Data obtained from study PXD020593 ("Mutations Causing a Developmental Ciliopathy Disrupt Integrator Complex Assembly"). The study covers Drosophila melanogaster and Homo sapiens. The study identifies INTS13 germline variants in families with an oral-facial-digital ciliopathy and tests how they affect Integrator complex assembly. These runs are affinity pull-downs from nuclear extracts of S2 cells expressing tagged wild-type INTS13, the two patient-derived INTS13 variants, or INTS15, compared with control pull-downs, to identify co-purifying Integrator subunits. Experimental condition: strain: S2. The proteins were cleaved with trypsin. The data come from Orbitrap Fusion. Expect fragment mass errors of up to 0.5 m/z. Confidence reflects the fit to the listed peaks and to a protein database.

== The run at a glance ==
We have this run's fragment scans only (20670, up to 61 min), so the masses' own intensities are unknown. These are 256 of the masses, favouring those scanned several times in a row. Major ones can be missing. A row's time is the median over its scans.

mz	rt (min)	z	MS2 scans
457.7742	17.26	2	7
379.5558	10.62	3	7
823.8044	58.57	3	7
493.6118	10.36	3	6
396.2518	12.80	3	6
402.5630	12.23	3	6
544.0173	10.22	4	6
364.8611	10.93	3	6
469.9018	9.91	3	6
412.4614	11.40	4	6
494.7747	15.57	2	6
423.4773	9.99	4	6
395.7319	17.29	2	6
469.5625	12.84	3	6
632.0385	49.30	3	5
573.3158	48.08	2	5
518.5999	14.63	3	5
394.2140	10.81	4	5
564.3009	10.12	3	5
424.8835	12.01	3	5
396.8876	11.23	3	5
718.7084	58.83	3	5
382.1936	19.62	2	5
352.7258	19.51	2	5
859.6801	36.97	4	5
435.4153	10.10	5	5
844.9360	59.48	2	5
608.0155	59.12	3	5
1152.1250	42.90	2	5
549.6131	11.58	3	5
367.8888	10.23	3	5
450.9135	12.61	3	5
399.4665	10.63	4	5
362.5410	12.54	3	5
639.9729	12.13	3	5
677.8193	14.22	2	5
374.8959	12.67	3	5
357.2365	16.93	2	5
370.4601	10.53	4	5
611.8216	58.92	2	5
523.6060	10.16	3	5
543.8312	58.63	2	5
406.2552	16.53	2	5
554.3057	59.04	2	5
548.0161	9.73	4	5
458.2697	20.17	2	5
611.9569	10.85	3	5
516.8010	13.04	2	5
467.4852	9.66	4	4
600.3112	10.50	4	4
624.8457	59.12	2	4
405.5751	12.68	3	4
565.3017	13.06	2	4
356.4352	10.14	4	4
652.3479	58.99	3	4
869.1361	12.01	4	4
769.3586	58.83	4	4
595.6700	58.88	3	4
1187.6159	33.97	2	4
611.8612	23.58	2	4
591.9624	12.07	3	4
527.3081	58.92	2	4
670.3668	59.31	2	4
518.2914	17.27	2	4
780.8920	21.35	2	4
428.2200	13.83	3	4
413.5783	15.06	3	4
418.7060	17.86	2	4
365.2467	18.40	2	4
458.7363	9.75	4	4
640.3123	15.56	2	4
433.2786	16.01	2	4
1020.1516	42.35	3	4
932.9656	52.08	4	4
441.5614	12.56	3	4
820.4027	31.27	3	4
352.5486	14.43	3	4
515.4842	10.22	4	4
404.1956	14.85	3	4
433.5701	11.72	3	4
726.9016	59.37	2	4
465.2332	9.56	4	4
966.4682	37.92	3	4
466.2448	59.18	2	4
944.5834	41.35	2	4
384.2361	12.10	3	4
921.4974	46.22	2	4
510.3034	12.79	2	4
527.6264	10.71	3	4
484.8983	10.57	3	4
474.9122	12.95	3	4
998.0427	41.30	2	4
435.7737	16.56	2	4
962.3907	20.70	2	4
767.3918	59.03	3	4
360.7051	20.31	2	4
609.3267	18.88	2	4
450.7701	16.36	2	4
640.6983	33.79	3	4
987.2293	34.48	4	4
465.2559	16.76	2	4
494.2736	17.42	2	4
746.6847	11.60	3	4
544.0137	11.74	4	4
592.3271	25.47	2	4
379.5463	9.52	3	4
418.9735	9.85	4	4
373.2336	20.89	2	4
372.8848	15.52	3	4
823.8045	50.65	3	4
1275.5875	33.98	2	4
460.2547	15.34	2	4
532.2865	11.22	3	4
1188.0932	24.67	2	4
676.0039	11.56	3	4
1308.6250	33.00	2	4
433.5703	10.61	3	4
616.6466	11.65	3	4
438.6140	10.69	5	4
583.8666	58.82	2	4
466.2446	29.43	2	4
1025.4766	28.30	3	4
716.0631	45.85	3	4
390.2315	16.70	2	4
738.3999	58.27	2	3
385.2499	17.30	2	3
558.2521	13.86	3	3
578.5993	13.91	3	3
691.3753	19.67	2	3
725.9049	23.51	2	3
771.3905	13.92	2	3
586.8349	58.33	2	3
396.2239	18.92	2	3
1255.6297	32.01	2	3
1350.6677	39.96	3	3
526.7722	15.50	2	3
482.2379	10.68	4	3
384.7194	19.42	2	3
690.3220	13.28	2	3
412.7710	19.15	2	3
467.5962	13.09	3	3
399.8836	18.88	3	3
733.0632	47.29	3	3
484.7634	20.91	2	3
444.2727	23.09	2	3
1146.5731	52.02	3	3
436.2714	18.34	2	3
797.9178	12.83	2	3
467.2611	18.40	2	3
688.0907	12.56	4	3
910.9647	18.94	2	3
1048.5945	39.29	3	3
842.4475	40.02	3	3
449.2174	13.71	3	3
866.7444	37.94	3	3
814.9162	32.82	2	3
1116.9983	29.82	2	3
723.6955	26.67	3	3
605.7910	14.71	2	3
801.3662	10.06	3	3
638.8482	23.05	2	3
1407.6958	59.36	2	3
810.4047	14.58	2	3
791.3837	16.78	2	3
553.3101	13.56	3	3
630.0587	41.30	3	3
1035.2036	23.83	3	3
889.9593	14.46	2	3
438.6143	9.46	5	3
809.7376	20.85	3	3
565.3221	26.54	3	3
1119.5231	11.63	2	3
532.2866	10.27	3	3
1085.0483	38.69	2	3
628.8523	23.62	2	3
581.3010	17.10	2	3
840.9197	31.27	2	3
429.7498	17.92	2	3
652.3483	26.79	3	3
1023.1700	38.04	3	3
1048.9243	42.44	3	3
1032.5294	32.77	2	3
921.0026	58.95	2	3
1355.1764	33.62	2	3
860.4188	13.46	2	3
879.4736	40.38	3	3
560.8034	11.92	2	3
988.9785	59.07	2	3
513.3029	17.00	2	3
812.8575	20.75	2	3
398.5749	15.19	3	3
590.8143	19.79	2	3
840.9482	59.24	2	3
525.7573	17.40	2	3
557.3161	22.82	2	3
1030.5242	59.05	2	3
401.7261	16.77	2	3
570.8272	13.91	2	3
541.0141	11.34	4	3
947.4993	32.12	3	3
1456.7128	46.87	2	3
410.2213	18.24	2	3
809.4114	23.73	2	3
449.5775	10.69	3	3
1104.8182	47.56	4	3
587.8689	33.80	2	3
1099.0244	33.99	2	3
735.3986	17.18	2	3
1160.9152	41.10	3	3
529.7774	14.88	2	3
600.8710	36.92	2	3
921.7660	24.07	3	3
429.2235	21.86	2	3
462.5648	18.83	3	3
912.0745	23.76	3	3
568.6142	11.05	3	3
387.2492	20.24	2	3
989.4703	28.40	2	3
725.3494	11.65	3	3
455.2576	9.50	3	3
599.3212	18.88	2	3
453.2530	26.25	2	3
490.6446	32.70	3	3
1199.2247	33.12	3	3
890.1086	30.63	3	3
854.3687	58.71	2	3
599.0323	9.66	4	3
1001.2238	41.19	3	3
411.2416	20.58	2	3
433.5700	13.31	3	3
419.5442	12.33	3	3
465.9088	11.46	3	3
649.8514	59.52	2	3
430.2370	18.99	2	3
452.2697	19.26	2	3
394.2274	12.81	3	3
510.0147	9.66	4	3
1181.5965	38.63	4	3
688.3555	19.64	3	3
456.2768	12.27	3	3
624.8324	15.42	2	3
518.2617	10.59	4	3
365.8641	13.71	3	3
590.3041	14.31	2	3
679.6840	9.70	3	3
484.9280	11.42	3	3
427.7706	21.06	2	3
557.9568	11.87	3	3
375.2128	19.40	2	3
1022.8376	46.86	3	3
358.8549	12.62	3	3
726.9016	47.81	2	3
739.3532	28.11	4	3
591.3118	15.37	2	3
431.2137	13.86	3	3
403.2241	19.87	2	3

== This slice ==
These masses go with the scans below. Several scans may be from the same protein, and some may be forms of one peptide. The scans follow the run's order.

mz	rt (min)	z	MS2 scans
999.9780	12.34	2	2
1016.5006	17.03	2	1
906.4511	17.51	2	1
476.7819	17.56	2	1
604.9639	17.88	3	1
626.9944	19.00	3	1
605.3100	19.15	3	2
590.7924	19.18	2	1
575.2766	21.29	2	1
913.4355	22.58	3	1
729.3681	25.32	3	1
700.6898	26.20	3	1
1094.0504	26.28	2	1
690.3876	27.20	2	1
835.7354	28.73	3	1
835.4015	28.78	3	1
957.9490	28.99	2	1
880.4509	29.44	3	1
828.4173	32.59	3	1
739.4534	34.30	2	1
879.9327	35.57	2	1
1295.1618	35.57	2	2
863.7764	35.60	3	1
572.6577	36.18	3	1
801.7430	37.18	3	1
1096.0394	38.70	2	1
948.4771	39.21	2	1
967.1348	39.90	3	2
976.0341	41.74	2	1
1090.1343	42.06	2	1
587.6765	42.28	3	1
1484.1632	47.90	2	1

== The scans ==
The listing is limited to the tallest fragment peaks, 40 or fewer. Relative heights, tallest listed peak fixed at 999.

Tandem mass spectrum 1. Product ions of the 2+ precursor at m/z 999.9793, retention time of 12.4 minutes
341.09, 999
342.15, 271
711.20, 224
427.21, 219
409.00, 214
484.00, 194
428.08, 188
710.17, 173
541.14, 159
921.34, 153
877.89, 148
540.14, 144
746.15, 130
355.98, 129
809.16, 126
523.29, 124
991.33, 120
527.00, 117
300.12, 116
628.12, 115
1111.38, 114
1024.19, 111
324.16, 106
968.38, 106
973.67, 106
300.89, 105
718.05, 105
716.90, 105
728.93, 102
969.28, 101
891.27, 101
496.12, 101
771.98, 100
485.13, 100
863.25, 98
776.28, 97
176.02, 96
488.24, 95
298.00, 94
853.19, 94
Fragment matches: y3 +PPK = 341.09 | y7 = 710.17 | y8 +V = 809.16 | y11 +GSA = 1024.19 | y12 +S = 1111.38 | y9-17 = 863.25 | b5-18 = 355.98 | b6-18 = 427.21 | b7-18 = 484.00 | b8-18 = 541.14 | b9-18 = 628.12
Rank 1: TGSGAAGGSGGGASGSAVGNPTPPK [probable]
From: Rho GTPase activating protein at 71E, isoform D (RhoGAP71E, B7Z058)

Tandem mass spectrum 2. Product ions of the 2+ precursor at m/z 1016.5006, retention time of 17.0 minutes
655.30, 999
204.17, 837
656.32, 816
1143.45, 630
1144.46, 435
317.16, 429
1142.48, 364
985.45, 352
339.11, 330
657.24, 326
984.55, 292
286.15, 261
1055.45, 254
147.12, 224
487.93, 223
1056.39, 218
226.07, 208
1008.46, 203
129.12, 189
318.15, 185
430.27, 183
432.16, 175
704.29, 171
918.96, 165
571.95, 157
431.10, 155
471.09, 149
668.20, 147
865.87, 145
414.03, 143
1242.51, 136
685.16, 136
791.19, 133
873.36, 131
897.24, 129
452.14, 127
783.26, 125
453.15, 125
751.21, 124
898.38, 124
Fragment matches: y1 +K = 147.12 | y2 +G = 204.17 | y3 +L = 317.16 | y4 +L = 430.27 | y6 +PQ = 655.30 | y9 +SNQ = 984.55 | y10 +A = 1055.45 | y11 +S = 1142.48 | y11^2+ = 571.95 | b4 = 432.16 | b7 +GTN = 704.29 | b8 +S = 791.19 | y1-18 = 129.12 | b3-18 = 286.15 | b4-18 = 414.03 | b5-18 = 471.09 | b9-17 = 873.36 | p-17^2+ = 1008.46
Rank 1: SSEQGTNSVSASNQPQLLGK [confident]
From: LD07342p (mip130, Q9W542)

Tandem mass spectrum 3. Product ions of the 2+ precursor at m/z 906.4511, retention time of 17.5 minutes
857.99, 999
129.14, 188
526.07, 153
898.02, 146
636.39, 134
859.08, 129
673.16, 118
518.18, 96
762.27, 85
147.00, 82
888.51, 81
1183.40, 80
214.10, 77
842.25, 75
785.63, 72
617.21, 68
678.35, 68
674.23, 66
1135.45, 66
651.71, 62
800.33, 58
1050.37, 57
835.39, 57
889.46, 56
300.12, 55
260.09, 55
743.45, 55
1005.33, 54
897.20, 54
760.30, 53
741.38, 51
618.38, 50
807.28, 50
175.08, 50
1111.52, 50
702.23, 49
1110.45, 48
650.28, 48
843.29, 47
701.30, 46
Fragment matches: y1 +K = 147.00 | y2 +L = 260.09 | y7 = 762.27 | y9 +NE = 1005.33 | y11^2+ +HE = 636.39 | y13^2+ +DV = 743.45 | y15^2+ +AL = 835.39 | b3 +AAA = 214.10 | b7 = 678.35 | b8 +E = 807.28 | b10 +NE = 1050.37 | b10^2+ = 526.07 | y1-18 = 129.14 | a7 = 650.28
Rank 1: AAALDVHENEPYNGALK [confident]
From: a variant or close relative of C-terminal-binding protein (CtBP, O46036)

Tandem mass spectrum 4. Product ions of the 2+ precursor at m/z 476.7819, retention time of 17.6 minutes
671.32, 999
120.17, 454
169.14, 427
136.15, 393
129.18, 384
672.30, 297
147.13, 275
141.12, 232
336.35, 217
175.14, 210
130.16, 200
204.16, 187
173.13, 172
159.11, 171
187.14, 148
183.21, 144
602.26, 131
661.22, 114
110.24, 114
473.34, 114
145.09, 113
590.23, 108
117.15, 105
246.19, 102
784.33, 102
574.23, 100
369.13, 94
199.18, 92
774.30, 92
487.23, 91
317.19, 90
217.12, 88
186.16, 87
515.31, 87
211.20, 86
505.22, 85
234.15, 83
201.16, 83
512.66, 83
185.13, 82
Fragment matches: y1 +R = 175.14 | y2 +A = 246.19 | y4 +LN = 473.34 | y5 +T = 574.23 | y6 +P = 671.32 | y6^2+ = 336.35 | b2 +AP = 169.14 | a2 = 141.12 | y6 iso1 = 672.30
Rank 1: APIPTLNAR [confident]
From: LD07342p (mip130, Q9W542)

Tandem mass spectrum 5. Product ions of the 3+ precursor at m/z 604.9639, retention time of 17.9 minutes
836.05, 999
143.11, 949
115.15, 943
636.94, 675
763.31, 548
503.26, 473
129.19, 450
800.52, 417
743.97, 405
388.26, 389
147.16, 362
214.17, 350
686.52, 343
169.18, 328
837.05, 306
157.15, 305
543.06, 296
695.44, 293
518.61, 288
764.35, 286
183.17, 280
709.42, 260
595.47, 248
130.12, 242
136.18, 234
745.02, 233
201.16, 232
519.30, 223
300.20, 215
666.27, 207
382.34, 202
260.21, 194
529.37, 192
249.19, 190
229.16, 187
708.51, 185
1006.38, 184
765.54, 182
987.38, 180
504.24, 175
Relative to scan 3, the neutral mass is about 0.98 Da heavier. The peaks in common include that scan's b3, y1 and y2.
Fragment matches: y1 +K = 147.16 | y2 +L = 260.21 | y4 +GA = 388.26 | y5 +N(deam) = 503.26 | y6 +Y = 666.27 | y7 +P = 763.31 | y7^2+ = 382.34 | y9 +NE = 1006.38 | y11^2+ +HE = 636.94 | y12^2+ +V = 686.52 | y13^2+ +D = 743.97 | y14^2+ +L = 800.52 | y15^2+ +A = 836.05 | b2 +AA = 143.11 | b3 +A = 214.17 | y1-18 = 129.19 | a2 = 115.15 | immonium Y = 136.18 | y5 iso1 = 504.24 | y7 iso1 = 764.35
Rank 1: AAALDVHENEPYN(deam)GALK [confident]
From: a variant or close relative of C-terminal-binding protein (CtBP, O46036)

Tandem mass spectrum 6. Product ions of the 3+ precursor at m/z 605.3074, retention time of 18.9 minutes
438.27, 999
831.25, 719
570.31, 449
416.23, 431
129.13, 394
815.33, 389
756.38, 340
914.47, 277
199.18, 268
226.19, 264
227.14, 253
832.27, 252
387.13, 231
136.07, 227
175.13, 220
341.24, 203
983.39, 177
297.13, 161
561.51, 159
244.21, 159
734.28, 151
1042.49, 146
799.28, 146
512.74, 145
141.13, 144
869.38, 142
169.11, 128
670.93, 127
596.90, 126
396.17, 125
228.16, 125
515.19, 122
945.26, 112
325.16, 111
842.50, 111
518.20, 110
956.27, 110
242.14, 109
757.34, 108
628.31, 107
Fragment matches: y1 +R = 175.13 | y3 +PD = 387.13 | y4 +M = 518.20 | y6 +ES = 734.28 | y7 +P = 831.25 | y7^2+ = 416.23 | y8 +N = 945.26 | b2 +LK = 242.14 | b6 = 628.31 | b7 +Q = 756.38 | b8 +I = 869.38 | b9 +N = 983.39 | b7 iso1 = 757.34 | y7 iso1 = 832.27
Rank 1: LKLESGQINPESMPDR [confident]
From: JIL-1 anchoring and stabilizing protein, isoform A (Jasper, Q9VAA9)

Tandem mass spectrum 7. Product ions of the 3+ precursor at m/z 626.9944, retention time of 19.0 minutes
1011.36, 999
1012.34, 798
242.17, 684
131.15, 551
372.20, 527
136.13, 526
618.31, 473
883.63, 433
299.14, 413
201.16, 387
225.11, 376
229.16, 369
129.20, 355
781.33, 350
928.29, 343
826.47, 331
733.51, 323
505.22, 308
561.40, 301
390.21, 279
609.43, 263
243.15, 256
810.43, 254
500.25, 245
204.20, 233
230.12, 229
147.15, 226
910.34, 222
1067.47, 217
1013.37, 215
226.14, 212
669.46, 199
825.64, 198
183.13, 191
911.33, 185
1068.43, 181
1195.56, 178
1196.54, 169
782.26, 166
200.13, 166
Fragment matches: y1 +K = 147.15 | y3 +PQ = 372.20 | y4 +K = 500.25 | y6 +YF = 810.43 | y9 +GSL = 1067.47 | y11 +GA = 1195.56 | y13^2+ +AA = 669.46 | y15^2+ +GA = 733.51 | y19^2+ = 883.63 | b2 +ID = 229.16 | y1-18 = 129.20 | a2 = 201.16 | immonium Y = 136.13 | y9 iso1 = 1068.43 | y11 iso1 = 1196.54
Rank 1: IDGGAGAAAGAGSLYFKPQK [confident]
From: LD07342p (mip130, Q9W542)

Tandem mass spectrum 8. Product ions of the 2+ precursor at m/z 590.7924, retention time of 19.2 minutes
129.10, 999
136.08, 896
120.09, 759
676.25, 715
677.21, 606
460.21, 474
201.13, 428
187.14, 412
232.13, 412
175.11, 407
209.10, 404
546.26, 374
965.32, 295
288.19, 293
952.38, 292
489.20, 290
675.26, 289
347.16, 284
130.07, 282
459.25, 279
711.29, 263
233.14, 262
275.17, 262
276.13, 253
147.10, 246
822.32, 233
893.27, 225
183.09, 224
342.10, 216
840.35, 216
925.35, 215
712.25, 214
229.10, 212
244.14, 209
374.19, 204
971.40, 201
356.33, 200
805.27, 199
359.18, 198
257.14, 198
Fragment matches: y1 +R = 175.11 | y2 +G = 232.13 | y4 +VQ = 459.25 | y5 +S = 546.26 | y7 +QM = 805.27 | y8 +F = 952.38 | b2 +EV = 229.10 | y3-18 = 342.10 | b3-17 = 359.18 | a2 = 201.13 | immonium F = 120.09
Rank 1: EVFQMSVQGR [confident]
From: LD07342p (mip130, Q9W542)

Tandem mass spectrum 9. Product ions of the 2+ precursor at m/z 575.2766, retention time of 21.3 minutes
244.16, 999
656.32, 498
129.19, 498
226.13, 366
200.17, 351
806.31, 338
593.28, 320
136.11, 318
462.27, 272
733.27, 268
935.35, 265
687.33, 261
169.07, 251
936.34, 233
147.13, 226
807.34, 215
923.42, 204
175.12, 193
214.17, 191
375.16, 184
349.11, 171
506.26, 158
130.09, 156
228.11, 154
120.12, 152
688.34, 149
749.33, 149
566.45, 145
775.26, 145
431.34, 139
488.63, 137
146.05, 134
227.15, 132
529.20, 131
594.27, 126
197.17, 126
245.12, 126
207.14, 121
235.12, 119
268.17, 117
Fragment matches: y1 +K = 147.13 | y2 +P = 244.16 | y3 +M = 375.16 | y4 +M = 506.26 | y6 +NL = 733.27 | y7^2+ +K = 431.34 | b6 = 775.26 | y1-18 = 129.19 | y2-18 = 226.13 | a1 = 146.05 | p-18^2+ = 566.45
Rank 1: (ac)-MDKNLMMPK [confident]
From: C-terminal-binding protein (CtBP, O46036)

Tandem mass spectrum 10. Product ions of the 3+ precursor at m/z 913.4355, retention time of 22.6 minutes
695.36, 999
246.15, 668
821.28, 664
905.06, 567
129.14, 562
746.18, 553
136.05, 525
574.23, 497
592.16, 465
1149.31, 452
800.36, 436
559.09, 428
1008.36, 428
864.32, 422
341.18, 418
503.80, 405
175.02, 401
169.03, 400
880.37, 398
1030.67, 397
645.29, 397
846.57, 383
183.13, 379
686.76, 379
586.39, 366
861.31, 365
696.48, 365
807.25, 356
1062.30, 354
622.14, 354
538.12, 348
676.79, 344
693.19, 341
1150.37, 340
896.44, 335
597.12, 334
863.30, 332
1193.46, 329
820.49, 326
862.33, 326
Fragment matches: y5 = 574.23 | y6 +A = 645.29 | y7 +T = 746.18 | y8 +D = 861.31 | y9 +F = 1008.36 | y11 +GQ = 1193.46 | b10^2+ = 559.09
Rank 1: IKDMNNQADSLVESGQFDTAGIQEK [probable]
From: Spectrin alpha chain (alpha-Spec, P13395)

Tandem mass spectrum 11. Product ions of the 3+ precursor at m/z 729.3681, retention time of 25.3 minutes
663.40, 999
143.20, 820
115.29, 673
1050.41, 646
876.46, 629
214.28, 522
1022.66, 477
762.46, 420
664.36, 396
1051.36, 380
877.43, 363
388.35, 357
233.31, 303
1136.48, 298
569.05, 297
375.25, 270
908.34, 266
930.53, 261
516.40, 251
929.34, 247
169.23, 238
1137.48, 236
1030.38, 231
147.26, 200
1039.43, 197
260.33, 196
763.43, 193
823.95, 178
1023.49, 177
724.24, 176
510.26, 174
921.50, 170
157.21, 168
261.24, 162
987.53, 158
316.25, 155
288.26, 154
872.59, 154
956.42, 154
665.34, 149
Fragment matches: y1 +K = 147.26 | y2 +L = 260.33 | y4 +GA = 388.35 | y5 +Q = 516.40 | y6 +F = 663.40 | y7 +V = 762.46 | y8 +N = 876.46 | y9 +Y = 1039.43 | y10 +P = 1136.48 | y10^2+ = 569.05 | y16^2+ = 930.53 | y18^2+ +AL = 1022.66 | b2 +AA = 143.20 | b3 +A = 214.28 | b9 = 921.50 | b10 +E = 1050.41 | a2 = 115.29 | y6 iso1 = 664.36 | y7 iso1 = 763.43 | y8 iso1 = 877.43 | b10 iso1 = 1051.36 | y10 iso1 = 1137.48
Rank 1: AAALDVHENEPYNVFQGALK [confident]
From: C-terminal-binding protein (CtBP, O46036)

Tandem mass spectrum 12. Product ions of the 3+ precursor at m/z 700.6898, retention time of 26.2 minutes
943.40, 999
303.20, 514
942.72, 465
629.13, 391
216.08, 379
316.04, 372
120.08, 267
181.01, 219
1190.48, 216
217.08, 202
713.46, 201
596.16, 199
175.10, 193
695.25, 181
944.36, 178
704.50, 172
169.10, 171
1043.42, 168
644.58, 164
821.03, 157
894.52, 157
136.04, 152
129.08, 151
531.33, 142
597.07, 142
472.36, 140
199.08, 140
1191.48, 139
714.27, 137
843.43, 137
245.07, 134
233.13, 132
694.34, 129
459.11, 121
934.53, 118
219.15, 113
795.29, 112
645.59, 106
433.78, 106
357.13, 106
Fragment matches: y1 +R = 175.10 | y2 +K = 303.20 | y4 +LD = 531.33 | y5 +Y = 694.34 | y6 +T = 795.29 | y8 +TF = 1043.42 | y9 +F = 1190.48 | y9^2+ = 596.16 | y13^2+ = 821.03 | y14^2+ +F = 894.52 | y15^2+ +P = 943.40 | y15^3+ = 629.13 | b2 +SQ = 216.08 | b2-17 = 199.08 | immonium F = 120.08 | immonium Y = 136.04 | y9 iso1 = 1191.48
Rank 1: SQPFVDHVFTFTYLDKR [confident]
From: Ribosome biogenesis protein BRX1 homolog (CG11583, Q9VZE6)

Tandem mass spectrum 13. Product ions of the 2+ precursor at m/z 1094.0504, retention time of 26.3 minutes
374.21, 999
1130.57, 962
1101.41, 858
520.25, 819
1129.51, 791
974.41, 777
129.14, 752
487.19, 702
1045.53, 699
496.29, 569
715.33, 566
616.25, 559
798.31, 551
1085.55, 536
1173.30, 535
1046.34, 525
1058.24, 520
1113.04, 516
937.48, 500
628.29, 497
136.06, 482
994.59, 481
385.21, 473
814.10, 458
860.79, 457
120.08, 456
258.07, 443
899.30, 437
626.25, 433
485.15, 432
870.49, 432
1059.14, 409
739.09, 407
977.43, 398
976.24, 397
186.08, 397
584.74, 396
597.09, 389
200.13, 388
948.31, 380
Fragment matches: y3 +VQK = 374.21 | y4 +I = 487.19 | y5 +E = 616.25 | y6 +V = 715.33 | y8 +MQ = 974.41 | a2 = 186.08
Rank 1: VNANMDQLQAQMQVEIVQK [probable]
From: Enhancer of mRNA-decapping protein 4 homolog (Ge-1, Q9VKK1)

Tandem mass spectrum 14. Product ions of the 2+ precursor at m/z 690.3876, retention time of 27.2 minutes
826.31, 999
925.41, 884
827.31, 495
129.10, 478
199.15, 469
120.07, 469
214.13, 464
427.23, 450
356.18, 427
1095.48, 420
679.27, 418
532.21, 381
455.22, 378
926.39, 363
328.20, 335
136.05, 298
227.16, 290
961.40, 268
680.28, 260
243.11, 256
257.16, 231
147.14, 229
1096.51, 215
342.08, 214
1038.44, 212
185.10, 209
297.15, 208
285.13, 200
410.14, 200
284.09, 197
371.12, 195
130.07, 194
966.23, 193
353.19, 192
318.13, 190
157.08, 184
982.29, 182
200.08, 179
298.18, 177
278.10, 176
Fragment matches: y1 +K = 147.14 | y5 = 532.21 | y6 +F = 679.27 | y7 +F = 826.31 | y8 +V = 925.41 | y9 +L = 1038.44 | y10 +G = 1095.48 | b2 +VG = 157.08 | b3 +G = 214.13 | b4 +A = 285.13 | b5 +G = 342.08 | b6 +L = 455.22 | y3-18 = 356.18 | a4 = 257.16 | a2 or y1-18 = 129.10 | immonium F = 120.07 | y7 iso1 = 827.31 | y8 iso1 = 926.39 | y10 iso1 = 1096.51
Rank 1: VGGAGLVFFGTQVK [confident]
From: No long nerve cord, isoform C (nolo, Q0E8N3)

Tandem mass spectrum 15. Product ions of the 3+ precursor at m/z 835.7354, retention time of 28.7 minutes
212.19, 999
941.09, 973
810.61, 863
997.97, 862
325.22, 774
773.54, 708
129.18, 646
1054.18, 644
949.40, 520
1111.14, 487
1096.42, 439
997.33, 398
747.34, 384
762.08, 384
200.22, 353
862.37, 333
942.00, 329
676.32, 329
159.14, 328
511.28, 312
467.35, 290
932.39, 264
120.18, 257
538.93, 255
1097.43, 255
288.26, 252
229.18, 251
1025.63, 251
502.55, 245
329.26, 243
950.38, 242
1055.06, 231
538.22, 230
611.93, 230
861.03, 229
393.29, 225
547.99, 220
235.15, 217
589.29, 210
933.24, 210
Fragment matches: y2 +LR = 288.26 | y5 +ATE = 589.29 | y6 +S = 676.32 | y7 +A = 747.34 | y8 +D = 862.37 | y9 +S = 949.40 | y10 +F = 1096.42 | y14^2+ = 762.08 | y15^2+ +P = 810.61 | y16^2+ +T = 861.03 | y17^2+ +C(cam) = 941.09 | y18^2+ +I = 997.97 | y19^2+ +L = 1054.18 | y20^2+ +N = 1111.14 | y21^3+ +P = 773.54 | b5 = 511.28 | a2 = 159.14 | immonium F = 120.18 | y9 iso1 = 950.38 | y10 iso1 = 1097.43
Rank 1: DAPNLIC(cam)TPHAAFFSDASATELR as its M+1 isotope [confident]
From: C-terminal-binding protein (CtBP, O46036)

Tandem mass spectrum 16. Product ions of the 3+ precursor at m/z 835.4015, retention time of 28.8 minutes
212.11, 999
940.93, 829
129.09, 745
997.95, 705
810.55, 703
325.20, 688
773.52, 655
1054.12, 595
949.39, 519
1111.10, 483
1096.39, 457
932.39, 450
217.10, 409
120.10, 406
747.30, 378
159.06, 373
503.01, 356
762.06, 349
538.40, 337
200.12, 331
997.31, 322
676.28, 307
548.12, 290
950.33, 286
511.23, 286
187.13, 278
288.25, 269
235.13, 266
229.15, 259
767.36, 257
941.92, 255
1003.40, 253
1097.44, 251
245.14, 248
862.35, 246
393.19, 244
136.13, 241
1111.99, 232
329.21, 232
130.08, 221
Fragment matches: y2 +LR = 288.25 | y6 = 676.28 | y7 +A = 747.30 | y8 +D = 862.35 | y9 +S = 949.39 | y10 +F = 1096.39 | y14^2+ = 762.06 | y15^2+ +P = 810.55 | y17^2+ +C(cam)T = 940.93 | y18^2+ +I = 997.95 | y19^2+ +L = 1054.12 | y20^2+ +N = 1111.10 | y21^3+ +P = 773.52 | b2 +DA = 187.13 | b5 +PNL = 511.23 | a2 = 159.06 | b7-17 or y21-18^3+ = 767.36 | immonium F = 120.10 | y9 iso1 = 950.33 | y10 iso1 = 1097.44
Rank 1: DAPNLIC(cam)TPHAAFFSDASATELR [confident]
From: C-terminal-binding protein (CtBP, O46036)

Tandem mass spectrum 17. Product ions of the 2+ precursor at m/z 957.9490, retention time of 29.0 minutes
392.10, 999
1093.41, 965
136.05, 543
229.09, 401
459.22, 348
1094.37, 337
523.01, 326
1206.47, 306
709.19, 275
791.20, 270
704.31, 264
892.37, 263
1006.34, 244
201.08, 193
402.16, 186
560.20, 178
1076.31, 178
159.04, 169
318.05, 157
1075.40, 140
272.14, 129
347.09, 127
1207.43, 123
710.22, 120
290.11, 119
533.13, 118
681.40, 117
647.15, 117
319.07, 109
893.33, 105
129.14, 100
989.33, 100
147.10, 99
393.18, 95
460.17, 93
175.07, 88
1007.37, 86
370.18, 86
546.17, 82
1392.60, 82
Fragment matches: y1 +K = 147.10 | y4 +PSA = 402.16 | y5 +G = 459.22 | y6 +T = 560.20 | y7 +S = 647.15 | y8 +G = 704.31 | y9 +S = 791.20 | y10 +T = 892.37 | y12 +SN = 1093.41 | y13 +I = 1206.47 | y14 +W = 1392.60 | b2 +DL = 229.09 | b3 +Y = 392.10 | b4 +M = 523.01 | b5 +W = 709.19 | y11-17 = 989.33 | y12-18 = 1075.40 | y12-17 = 1076.31 | a2 or y2-17 = 201.08 | y11 or b8-17 = 1006.34 | immonium Y = 136.05 | immonium W = 159.04 | b3 iso1 = 393.18 | y5 iso1 = 460.17 | b5 iso1 = 710.22 | y10 iso1 = 893.33 | y12 iso1 = 1094.37 | y13 iso1 = 1207.43
Rank 1: DLYMWISNTSGSTGPSAK [confident]
From: Ribosome biogenesis protein BRX1 homolog (CG11583, Q9VZE6)

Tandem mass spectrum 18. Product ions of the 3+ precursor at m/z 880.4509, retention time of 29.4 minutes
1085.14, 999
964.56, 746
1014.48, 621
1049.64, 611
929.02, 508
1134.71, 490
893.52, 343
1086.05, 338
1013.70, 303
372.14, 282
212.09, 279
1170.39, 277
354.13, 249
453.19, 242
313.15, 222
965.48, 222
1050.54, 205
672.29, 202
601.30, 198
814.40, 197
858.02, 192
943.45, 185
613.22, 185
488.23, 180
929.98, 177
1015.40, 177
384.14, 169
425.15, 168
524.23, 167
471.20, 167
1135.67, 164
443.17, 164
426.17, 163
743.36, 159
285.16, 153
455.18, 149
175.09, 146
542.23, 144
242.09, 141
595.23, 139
Fragment matches: y1 +R = 175.09 | y4 +ANK = 488.23 | y5 +L = 601.30 | y6 +A = 672.29 | y7 +A = 743.36 | y8 +A = 814.40 | y9 +E = 943.45 | y10 +A = 1014.48 | y16^2+ = 858.02 | y17^2+ +A = 893.52 | y18^2+ +A = 929.02 | y19^2+ +A = 964.56 | y20^2+ +V = 1013.70 | y21^2+ +A = 1049.64 | y22^2+ +A = 1085.14 | y23^2+ +V = 1134.71 | y24^2+ +A = 1170.39 | b5 = 372.14 | b6 +V = 471.20 | b7 +A = 542.23 | b8 +A = 613.22 | y2-18 = 285.16 | b3-18 = 212.09 | b5-18 = 354.13 | b6-18 = 453.19 | b7-18 = 524.23 | b8-18 = 595.23 | a6 = 443.17 | y10 iso1 = 1015.40
Rank 1: GTAAAVAAVAAAEEEANQAEAAALANKR [confident]
From: LD07342p (mip130, Q9W542)

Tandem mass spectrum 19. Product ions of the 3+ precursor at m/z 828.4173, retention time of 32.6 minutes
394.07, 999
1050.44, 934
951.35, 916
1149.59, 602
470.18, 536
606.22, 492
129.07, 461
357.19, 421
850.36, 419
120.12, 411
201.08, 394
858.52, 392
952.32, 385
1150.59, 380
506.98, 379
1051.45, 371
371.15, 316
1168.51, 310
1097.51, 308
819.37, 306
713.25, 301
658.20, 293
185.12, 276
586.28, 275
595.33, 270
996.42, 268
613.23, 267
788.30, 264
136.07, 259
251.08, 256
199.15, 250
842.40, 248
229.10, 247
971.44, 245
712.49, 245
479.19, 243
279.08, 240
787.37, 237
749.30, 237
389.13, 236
Relative to scan 18, this peptide measures about 156.10 Da lighter. Shared peaks include that scan's b8. Shifted by that mass, divided by the ion's charge: that scan's y8 to 658.20 (y7 here), y9 to 787.37 (y8 here), y10 to 858.52 (y9 here), y21^2+ to 971.44 (y20^2+ here).
Fragment matches: y7 = 658.20 | y8 +E = 787.37 | y9 +A = 858.52 | y12^2+ +ANQ = 586.28 | y20^2+ = 971.44 | b8 = 613.23 | b9 +V = 712.49 | b17^2+ = 749.30 | y1-18 = 129.07 | b8-18 = 595.33 | y17-17^2+ or y17-18^2+ = 842.40
Rank 1: GTAAAVAAVAAAEEEANQAEAAALANK [probable]
From: LD07342p (mip130, Q9W542)

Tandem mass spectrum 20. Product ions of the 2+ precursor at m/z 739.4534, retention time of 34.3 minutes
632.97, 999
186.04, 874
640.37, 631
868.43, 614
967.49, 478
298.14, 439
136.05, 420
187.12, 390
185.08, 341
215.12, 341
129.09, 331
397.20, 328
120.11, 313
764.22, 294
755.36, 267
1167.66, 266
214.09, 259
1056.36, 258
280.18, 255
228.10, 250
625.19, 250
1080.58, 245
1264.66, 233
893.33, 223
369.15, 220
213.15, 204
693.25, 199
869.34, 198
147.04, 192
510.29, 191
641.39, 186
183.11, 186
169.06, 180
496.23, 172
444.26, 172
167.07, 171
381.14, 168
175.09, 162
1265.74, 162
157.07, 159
Fragment matches: y1 +K = 147.04 | y4 +ALI = 444.26 | y6 +PV = 640.37 | y7 +D = 755.36 | y8 +L = 868.43 | y9 +V = 967.49 | y10 +L = 1080.58 | y11 +S = 1167.66 | y12 +P = 1264.66 | y12^2+ = 632.97 | b2 +NV = 214.09 | y1-18 = 129.09 | y7-18^2+ = 369.15 | b4-17 = 381.14 | a2 = 186.04 | y6 iso1 = 641.39 | y8 iso1 = 869.34 | y12 iso1 = 1265.74
Rank 1: NVPSLVLDPVALIK [confident]
From: JmjC domain-containing histone demethylation protein 1 (Kdm2, Q9VHH9)

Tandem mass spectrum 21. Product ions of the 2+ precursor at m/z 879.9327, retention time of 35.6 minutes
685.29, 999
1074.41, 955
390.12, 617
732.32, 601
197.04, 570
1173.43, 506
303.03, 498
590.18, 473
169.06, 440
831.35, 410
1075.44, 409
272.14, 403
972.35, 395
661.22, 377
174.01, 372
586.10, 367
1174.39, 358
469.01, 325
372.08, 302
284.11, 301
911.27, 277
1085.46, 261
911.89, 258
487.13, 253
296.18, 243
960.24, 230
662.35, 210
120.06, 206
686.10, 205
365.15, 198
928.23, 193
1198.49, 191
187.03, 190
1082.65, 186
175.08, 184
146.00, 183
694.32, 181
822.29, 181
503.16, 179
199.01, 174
Fragment matches: y4 = 390.12 | y5 +L = 503.16 | y6 +S = 590.18 | y7 +A = 661.22 | y8 +A = 732.32 | y9 +V = 831.35 | y10 +E = 960.24 | y11 +N = 1074.41 | y12 +V = 1173.43 | b1 +(ac)-M = 174.01 | b2 +E = 303.03 | b4 +SP = 487.13 | b5 +V = 586.10 | b6 +V = 685.29 | b8 +NE = 928.23 | b3-18 = 372.08 | b4-18 = 469.01 | b8-17 = 911.27 | a1 = 146.00 | y7 iso1 = 662.35 | b6 iso1 = 686.10 | y11 iso1 = 1075.44 | y12 iso1 = 1174.39
Rank 1: (ac)-MESPVVNEVAASLGGEK [confident]
From: Deterin (Det, Q9VEM2)

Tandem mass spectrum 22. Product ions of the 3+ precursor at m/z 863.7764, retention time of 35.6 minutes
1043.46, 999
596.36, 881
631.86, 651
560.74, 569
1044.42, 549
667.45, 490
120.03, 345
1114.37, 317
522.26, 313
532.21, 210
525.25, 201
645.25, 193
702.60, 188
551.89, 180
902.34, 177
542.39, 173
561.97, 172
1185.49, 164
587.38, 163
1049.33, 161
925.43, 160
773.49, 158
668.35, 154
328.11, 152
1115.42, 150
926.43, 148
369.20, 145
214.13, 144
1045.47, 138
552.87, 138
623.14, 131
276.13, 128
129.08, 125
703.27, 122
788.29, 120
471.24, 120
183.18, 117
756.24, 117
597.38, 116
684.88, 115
Fragment matches: y7 = 788.29 | y10 +PSA = 1043.46 | y10^2+ = 522.26 | y11 +A = 1114.37 | y12 +A = 1185.49 | b12 = 1049.33 | b12^2+ = 525.25 | b13^2+ +A = 560.74 | b14^2+ +A = 596.36 | b15^2+ +A = 631.86 | b16^2+ +A = 667.45 | b17^2+ +A = 702.60 | b14-18^2+ = 587.38 | y10 iso1 = 1044.42 | y11 iso1 = 1115.42
Rank 1: ASTGSSSAMVAVAAAAAAAPSAILQDATK [possible]
From: Enhancer of mRNA-decapping protein 4 homolog (Ge-1, Q9VKK1), if the peptide is right

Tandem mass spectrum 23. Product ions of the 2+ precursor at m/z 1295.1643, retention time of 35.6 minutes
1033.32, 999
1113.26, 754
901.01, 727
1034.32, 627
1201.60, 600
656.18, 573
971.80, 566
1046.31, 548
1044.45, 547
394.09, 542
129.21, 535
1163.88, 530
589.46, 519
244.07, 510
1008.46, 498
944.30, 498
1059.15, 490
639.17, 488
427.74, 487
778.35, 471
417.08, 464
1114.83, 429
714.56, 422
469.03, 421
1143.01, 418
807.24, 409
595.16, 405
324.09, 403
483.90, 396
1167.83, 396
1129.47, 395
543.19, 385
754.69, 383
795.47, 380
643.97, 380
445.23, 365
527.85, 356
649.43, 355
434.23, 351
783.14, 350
Fragment matches: y4 = 434.23 | y11 = 1114.83 | b8 = 649.43
Rank 1: ASTGSSSAMVAVAAAAAAAPSAILQDATK [possible]; alternatively LSSNLGGPGSSRTPPTGRSFSGLNSR [unlikely]
From: Enhancer of mRNA-decapping protein 4 homolog (Ge-1, Q9VKK1), if the peptide is right

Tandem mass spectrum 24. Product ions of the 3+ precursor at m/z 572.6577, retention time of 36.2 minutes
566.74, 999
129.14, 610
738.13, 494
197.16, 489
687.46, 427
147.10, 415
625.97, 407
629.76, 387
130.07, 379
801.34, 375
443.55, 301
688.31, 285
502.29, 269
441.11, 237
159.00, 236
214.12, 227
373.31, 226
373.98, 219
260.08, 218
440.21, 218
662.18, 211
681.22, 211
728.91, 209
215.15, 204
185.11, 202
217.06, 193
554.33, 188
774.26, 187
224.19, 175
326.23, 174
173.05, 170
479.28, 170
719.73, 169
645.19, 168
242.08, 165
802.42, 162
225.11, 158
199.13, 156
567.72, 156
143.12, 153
Fragment matches: y1 +K = 147.10 | y2 +L = 260.08 | y3 +L = 373.31 | y4 +E = 502.29 | y6 +LW = 801.34 | y10^2+ = 629.76 | y11^2+ +D = 687.46 | y12^2+ +T = 738.13 | b2 +QL = 242.08 | y1-18 = 129.14 | b4-18 = 440.21 | b4-17 = 441.11 | b5-17 = 554.33 | a2 = 214.12 | b12^2+ or y12-18^2+ = 728.91 | p-18^3+ = 566.74 | immonium W = 159.00 | y6 iso1 = 802.42
Rank 1: QLTDLTDKLWELLK [confident]
From: Protein zwilch (Zwilch, Q9VA00)

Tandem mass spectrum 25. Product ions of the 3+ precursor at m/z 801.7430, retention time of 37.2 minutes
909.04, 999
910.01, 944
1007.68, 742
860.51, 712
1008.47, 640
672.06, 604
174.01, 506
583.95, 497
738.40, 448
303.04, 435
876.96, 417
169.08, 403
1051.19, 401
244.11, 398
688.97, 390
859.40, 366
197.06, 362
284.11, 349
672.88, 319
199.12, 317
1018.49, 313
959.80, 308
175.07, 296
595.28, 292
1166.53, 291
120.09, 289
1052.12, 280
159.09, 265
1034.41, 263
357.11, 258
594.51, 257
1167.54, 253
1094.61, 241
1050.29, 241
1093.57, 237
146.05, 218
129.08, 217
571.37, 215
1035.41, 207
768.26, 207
Relative to scan 21, the neutral mass is about 644.36 Da heavier. Recurring here: that scan's b1 and b2. Shifted by that mass: scan 21's y4 to 1034.41 (y9 here).
Fragment matches: y9 = 1034.41 | y13^2+ = 688.97 | y14^2+ +V = 738.40 | y19^2+ = 1007.68 | y19^3+ = 672.06 | y20^2+ +S = 1051.19 | b1 +(ac)-M = 174.01 | b2 +E = 303.04 | a1 = 146.05 | immonium F = 120.09 | y9 iso1 = 1035.41
Rank 1: (ac)-MESPVVNEVAASLGGEKLEVFR [probable]
From: Deterin (Det, Q9VEM2)

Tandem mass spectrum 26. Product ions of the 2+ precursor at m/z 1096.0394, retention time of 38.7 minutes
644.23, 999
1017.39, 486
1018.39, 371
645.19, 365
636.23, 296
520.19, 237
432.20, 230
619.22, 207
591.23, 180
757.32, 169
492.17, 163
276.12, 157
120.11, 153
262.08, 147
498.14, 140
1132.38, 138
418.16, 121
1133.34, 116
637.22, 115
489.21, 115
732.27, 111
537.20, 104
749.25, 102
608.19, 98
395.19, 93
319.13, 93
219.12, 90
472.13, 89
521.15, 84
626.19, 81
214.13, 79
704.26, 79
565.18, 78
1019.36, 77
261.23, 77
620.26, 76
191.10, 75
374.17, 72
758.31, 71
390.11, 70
Fragment matches: y2 +DK = 262.08 | y4 +GI = 432.20 | y6 +PD = 644.23 | y7 +L = 757.32 | y9 +PY = 1017.39 | y10 +D = 1132.38 | b2 +AF = 219.12 | b3 +G = 276.12 | b5 +FN = 537.20 | b6 +V = 636.23 | b7 +I = 749.25 | y6-18 = 626.19 | b5-17 = 520.19 | b6-17 = 619.22 | b7-17 = 732.27 | a2 = 191.10 | a4 = 395.19 | a6 = 608.19 | immonium F = 120.11 | b5-17 iso1 = 521.15 | b6-17 iso1 = 620.26 | b6 iso1 = 637.22 | y6 iso1 = 645.19 | y7 iso1 = 758.31 | y9 iso1 = 1018.39 | y10 iso1 = 1133.34
Rank 1: AFGFNVIFYDPYLPDGIDK [confident]
From: C-terminal-binding protein (CtBP, O46036)

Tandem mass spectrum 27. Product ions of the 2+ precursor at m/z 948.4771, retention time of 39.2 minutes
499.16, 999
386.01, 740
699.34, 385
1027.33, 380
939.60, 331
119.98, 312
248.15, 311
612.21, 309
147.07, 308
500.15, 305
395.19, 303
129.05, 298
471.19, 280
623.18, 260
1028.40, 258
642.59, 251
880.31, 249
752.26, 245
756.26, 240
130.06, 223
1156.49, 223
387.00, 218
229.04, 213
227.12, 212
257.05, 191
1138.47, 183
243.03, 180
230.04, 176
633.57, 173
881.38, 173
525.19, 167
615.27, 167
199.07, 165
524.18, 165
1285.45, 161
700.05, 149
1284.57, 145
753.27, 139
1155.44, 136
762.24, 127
Fragment matches: y1 +K = 147.07 | y2 +T = 248.15 | y3 +F = 395.19 | y4 +E = 524.18 | y5 +V = 623.18 | y6 +E = 752.26 | y7 +K = 880.31 | y8 +F = 1027.33 | y9 +Q = 1155.44 | y10 +E = 1284.57 | y11^2+ +L = 699.34 | b2 +C(pyrocam)L = 257.05 | b3 +E = 386.01 | b4 +I = 499.16 | b5 +L = 612.21 | y1-18 = 129.05 | y9-17 = 1138.47 | a2 = 229.04 | a4 = 471.19 | p-18^2+ = 939.60 | immonium F = 119.98 | b3 iso1 = 387.00 | b4 iso1 = 500.15 | y6 iso1 = 753.27 | y7 iso1 = 881.38 | y8 iso1 = 1028.40
Rank 1: C(pyrocam)LEILEQFKEVEFTK [likely]
From: JIL-1 anchoring and stabilizing protein, isoform A (Jasper, Q9VAA9), if the peptide is right

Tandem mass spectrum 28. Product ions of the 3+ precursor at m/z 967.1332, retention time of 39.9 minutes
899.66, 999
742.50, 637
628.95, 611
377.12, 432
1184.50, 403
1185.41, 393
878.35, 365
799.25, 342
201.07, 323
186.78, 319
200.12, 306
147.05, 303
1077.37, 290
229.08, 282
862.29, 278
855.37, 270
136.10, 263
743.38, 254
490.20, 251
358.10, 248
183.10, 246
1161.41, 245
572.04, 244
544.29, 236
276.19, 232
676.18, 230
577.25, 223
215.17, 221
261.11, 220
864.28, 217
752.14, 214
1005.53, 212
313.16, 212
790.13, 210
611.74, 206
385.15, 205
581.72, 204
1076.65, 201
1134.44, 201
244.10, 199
Fragment matches: y1 +K = 147.05 | y2 +E = 276.19 | y3 +T = 377.12 | y4 +I = 490.20 | y5 +W = 676.18 | y8 +EEA = 1005.53 | y9 +E = 1134.44 | b2 +LD = 229.08 | b3 +E = 358.10 | b18^2+ = 1077.37 | a2 = 201.07 | immonium Y = 136.10
Rank 1: LDESLTYQQFLAQVEEEEAWITEK [probable]
From: Spectrin alpha chain (alpha-Spec, P13395)

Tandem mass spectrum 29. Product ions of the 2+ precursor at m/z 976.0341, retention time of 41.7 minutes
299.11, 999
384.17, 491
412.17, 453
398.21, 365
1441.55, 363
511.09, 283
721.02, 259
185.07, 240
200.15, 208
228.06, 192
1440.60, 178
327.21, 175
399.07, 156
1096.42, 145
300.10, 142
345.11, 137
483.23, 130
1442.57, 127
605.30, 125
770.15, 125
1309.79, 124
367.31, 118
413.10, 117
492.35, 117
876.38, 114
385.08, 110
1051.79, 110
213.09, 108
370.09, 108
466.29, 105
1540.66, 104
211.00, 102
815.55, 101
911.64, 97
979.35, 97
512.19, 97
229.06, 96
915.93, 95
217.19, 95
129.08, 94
Fragment matches: y3 +GLR = 345.11 | y4 +F = 492.35 | y5 +L = 605.30 | y12 = 1440.60 | y12^2+ = 721.02 | b2 +IA = 185.07 | b3 +N = 299.11 | b4 +I = 412.17 | y3-18 = 327.21 | b13-18 = 1441.55 | a4 = 384.17 | a5 = 483.23 | b4 iso1 = 413.10 | b13-18 iso1 = 1442.57
Rank 1: IANIVPFGC(cam)FVQLFGLR [confident]
From: ATP-dependent RNA helicase DHX8 (pea, A1Z9L3)

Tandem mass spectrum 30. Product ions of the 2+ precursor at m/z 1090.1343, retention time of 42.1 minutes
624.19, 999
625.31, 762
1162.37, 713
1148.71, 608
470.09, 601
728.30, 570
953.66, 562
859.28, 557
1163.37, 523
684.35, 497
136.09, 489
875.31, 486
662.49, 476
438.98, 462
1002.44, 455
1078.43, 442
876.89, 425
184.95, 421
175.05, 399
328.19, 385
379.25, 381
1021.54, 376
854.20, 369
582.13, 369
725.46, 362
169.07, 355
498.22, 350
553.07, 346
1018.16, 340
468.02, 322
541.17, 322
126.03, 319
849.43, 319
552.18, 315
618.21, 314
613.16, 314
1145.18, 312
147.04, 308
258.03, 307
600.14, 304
Fragment matches: none
Rank 1: none found

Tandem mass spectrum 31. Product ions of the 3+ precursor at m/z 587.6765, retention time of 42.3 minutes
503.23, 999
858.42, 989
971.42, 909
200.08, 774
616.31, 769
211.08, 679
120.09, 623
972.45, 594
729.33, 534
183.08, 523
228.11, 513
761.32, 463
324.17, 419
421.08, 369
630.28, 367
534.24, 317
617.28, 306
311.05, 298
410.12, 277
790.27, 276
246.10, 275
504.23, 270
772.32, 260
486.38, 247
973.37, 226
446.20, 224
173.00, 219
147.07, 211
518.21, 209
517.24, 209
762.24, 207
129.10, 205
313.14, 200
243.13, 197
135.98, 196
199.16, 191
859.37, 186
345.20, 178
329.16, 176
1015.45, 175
Fragment matches: y1 +K = 147.07 | y2 +V = 246.10 | y3 +V = 345.20 | y3^2+ = 173.00 | y4 +T = 446.20 | y5 +G = 503.23 | y6 +L = 616.31 | y7 +I = 729.33 | y8 +E = 858.42 | y9 +L = 971.42 | y9^2+ = 486.38 | b3 +NLT = 329.16 | b7 = 790.27 | b9^2+ +LE = 517.24 | b11^2+ +IL = 630.28 | y1-18 = 129.10 | b3-18 = 311.05 | b4-18 = 410.12 | b7-18 = 772.32 | b9-17 = 1015.45 | a2 = 200.08 | b2 or y2-18 = 228.11 | immonium F = 120.09 | y5 iso1 = 504.23 | y6 iso1 = 617.28 | y8 iso1 = 859.37 | y9 iso1 = 972.45
Rank 1: NLTVSQFLEILGTVVK [confident]
From: Deterin (Det, Q9VEM2)

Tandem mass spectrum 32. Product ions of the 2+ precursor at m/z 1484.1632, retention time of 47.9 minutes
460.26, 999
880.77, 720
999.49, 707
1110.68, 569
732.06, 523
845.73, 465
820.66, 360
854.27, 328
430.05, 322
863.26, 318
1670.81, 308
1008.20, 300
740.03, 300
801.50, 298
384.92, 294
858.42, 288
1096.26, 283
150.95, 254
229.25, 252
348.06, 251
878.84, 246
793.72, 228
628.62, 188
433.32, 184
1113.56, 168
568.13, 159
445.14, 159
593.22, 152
Fragment matches: none
Rank 1: unassigned

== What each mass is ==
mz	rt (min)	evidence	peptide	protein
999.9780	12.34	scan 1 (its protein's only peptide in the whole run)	TGSGAAGGSGGGASGSAVGNPTPPK	RhoGAP71E (rests on one peptide)
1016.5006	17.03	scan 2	SSEQGTNSVSASNQPQLLGK	mip130
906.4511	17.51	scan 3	AAALDVHENEPYNGALK	a variant or close relative of CtBP
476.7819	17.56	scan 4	APIPTLNAR	mip130
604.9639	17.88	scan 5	AAALDVHENEPYN(deam)GALK	a variant or close relative of CtBP
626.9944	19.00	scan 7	IDGGAGAAAGAGSLYFKPQK	mip130
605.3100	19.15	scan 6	LKLESGQINPESMPDR	Jasper
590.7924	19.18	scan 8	EVFQMSVQGR	mip130
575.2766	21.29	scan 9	(ac)-MDKNLMMPK	CtBP
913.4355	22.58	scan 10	IKDMNNQADSLVESGQFDTAGIQEK	alpha-Spec
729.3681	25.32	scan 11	AAALDVHENEPYNVFQGALK	CtBP
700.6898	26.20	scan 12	SQPFVDHVFTFTYLDKR	CG11583
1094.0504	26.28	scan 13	VNANMDQLQAQMQVEIVQK	Ge-1
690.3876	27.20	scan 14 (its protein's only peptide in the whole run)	VGGAGLVFFGTQVK	nolo (rests on one peptide)
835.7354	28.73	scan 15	DAPNLIC(cam)TPHAAFFSDASATELR as its M+1 isotope	CtBP
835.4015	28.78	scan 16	DAPNLIC(cam)TPHAAFFSDASATELR	CtBP
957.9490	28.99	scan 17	DLYMWISNTSGSTGPSAK	CG11583
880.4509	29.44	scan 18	GTAAAVAAVAAAEEEANQAEAAALANKR	mip130
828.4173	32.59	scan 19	GTAAAVAAVAAAEEEANQAEAAALANK	mip130
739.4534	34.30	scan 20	NVPSLVLDPVALIK	Kdm2
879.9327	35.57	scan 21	(ac)-MESPVVNEVAASLGGEK	Det
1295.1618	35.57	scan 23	ASTGSSSAMVAVAAAAAAAPSAILQDATK (uncertain)	Ge-1, if the peptide is right
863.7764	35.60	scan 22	ASTGSSSAMVAVAAAAAAAPSAILQDATK (uncertain)	Ge-1, if the peptide is right
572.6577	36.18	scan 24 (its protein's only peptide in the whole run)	QLTDLTDKLWELLK	Zwilch (rests on one peptide)
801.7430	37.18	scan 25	(ac)-MESPVVNEVAASLGGEKLEVFR	Det
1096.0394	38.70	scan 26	AFGFNVIFYDPYLPDGIDK	CtBP
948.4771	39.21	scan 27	C(pyrocam)LEILEQFKEVEFTK (uncertain)	Jasper, if the peptide is right
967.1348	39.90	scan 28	LDESLTYQQFLAQVEEEEAWITEK	alpha-Spec
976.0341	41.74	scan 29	IANIVPFGC(cam)FVQLFGLR	pea
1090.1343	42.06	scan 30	unknown	-
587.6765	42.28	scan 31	NLTVSQFLEILGTVVK	Det
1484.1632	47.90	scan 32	unknown	-

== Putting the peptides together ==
- Scans 2, 4, 7, 8, 18 and 19: 6 peptides of LD07342p (mip130, Q9W542). These scans cover residues 126-134, 205-224, 257-284, 513-532 and 753-762 of its 986 residues.
- Scans 3, 5, 9, 11, 15, 16 and 26: 5 peptides of C-terminal-binding protein (CtBP, O46036) or of its close relatives.
- Scans 10 and 28: 2 peptides of Spectrin alpha chain (alpha-Spec, P13395). These scans cover residues 1662-1686 and 1814-1837 of its 2415 residues.
- Scans 12 and 17: 2 peptides of Ribosome biogenesis protein BRX1 homolog (CG11583, Q9VZE6). These scans cover residues 115-132 and 190-206 of its 359 residues.
- Scans 21, 25 and 31: 3 peptides of Deterin (Det, Q9VEM2). These scans cover residues 1-22 and 108-123 of its 153 residues.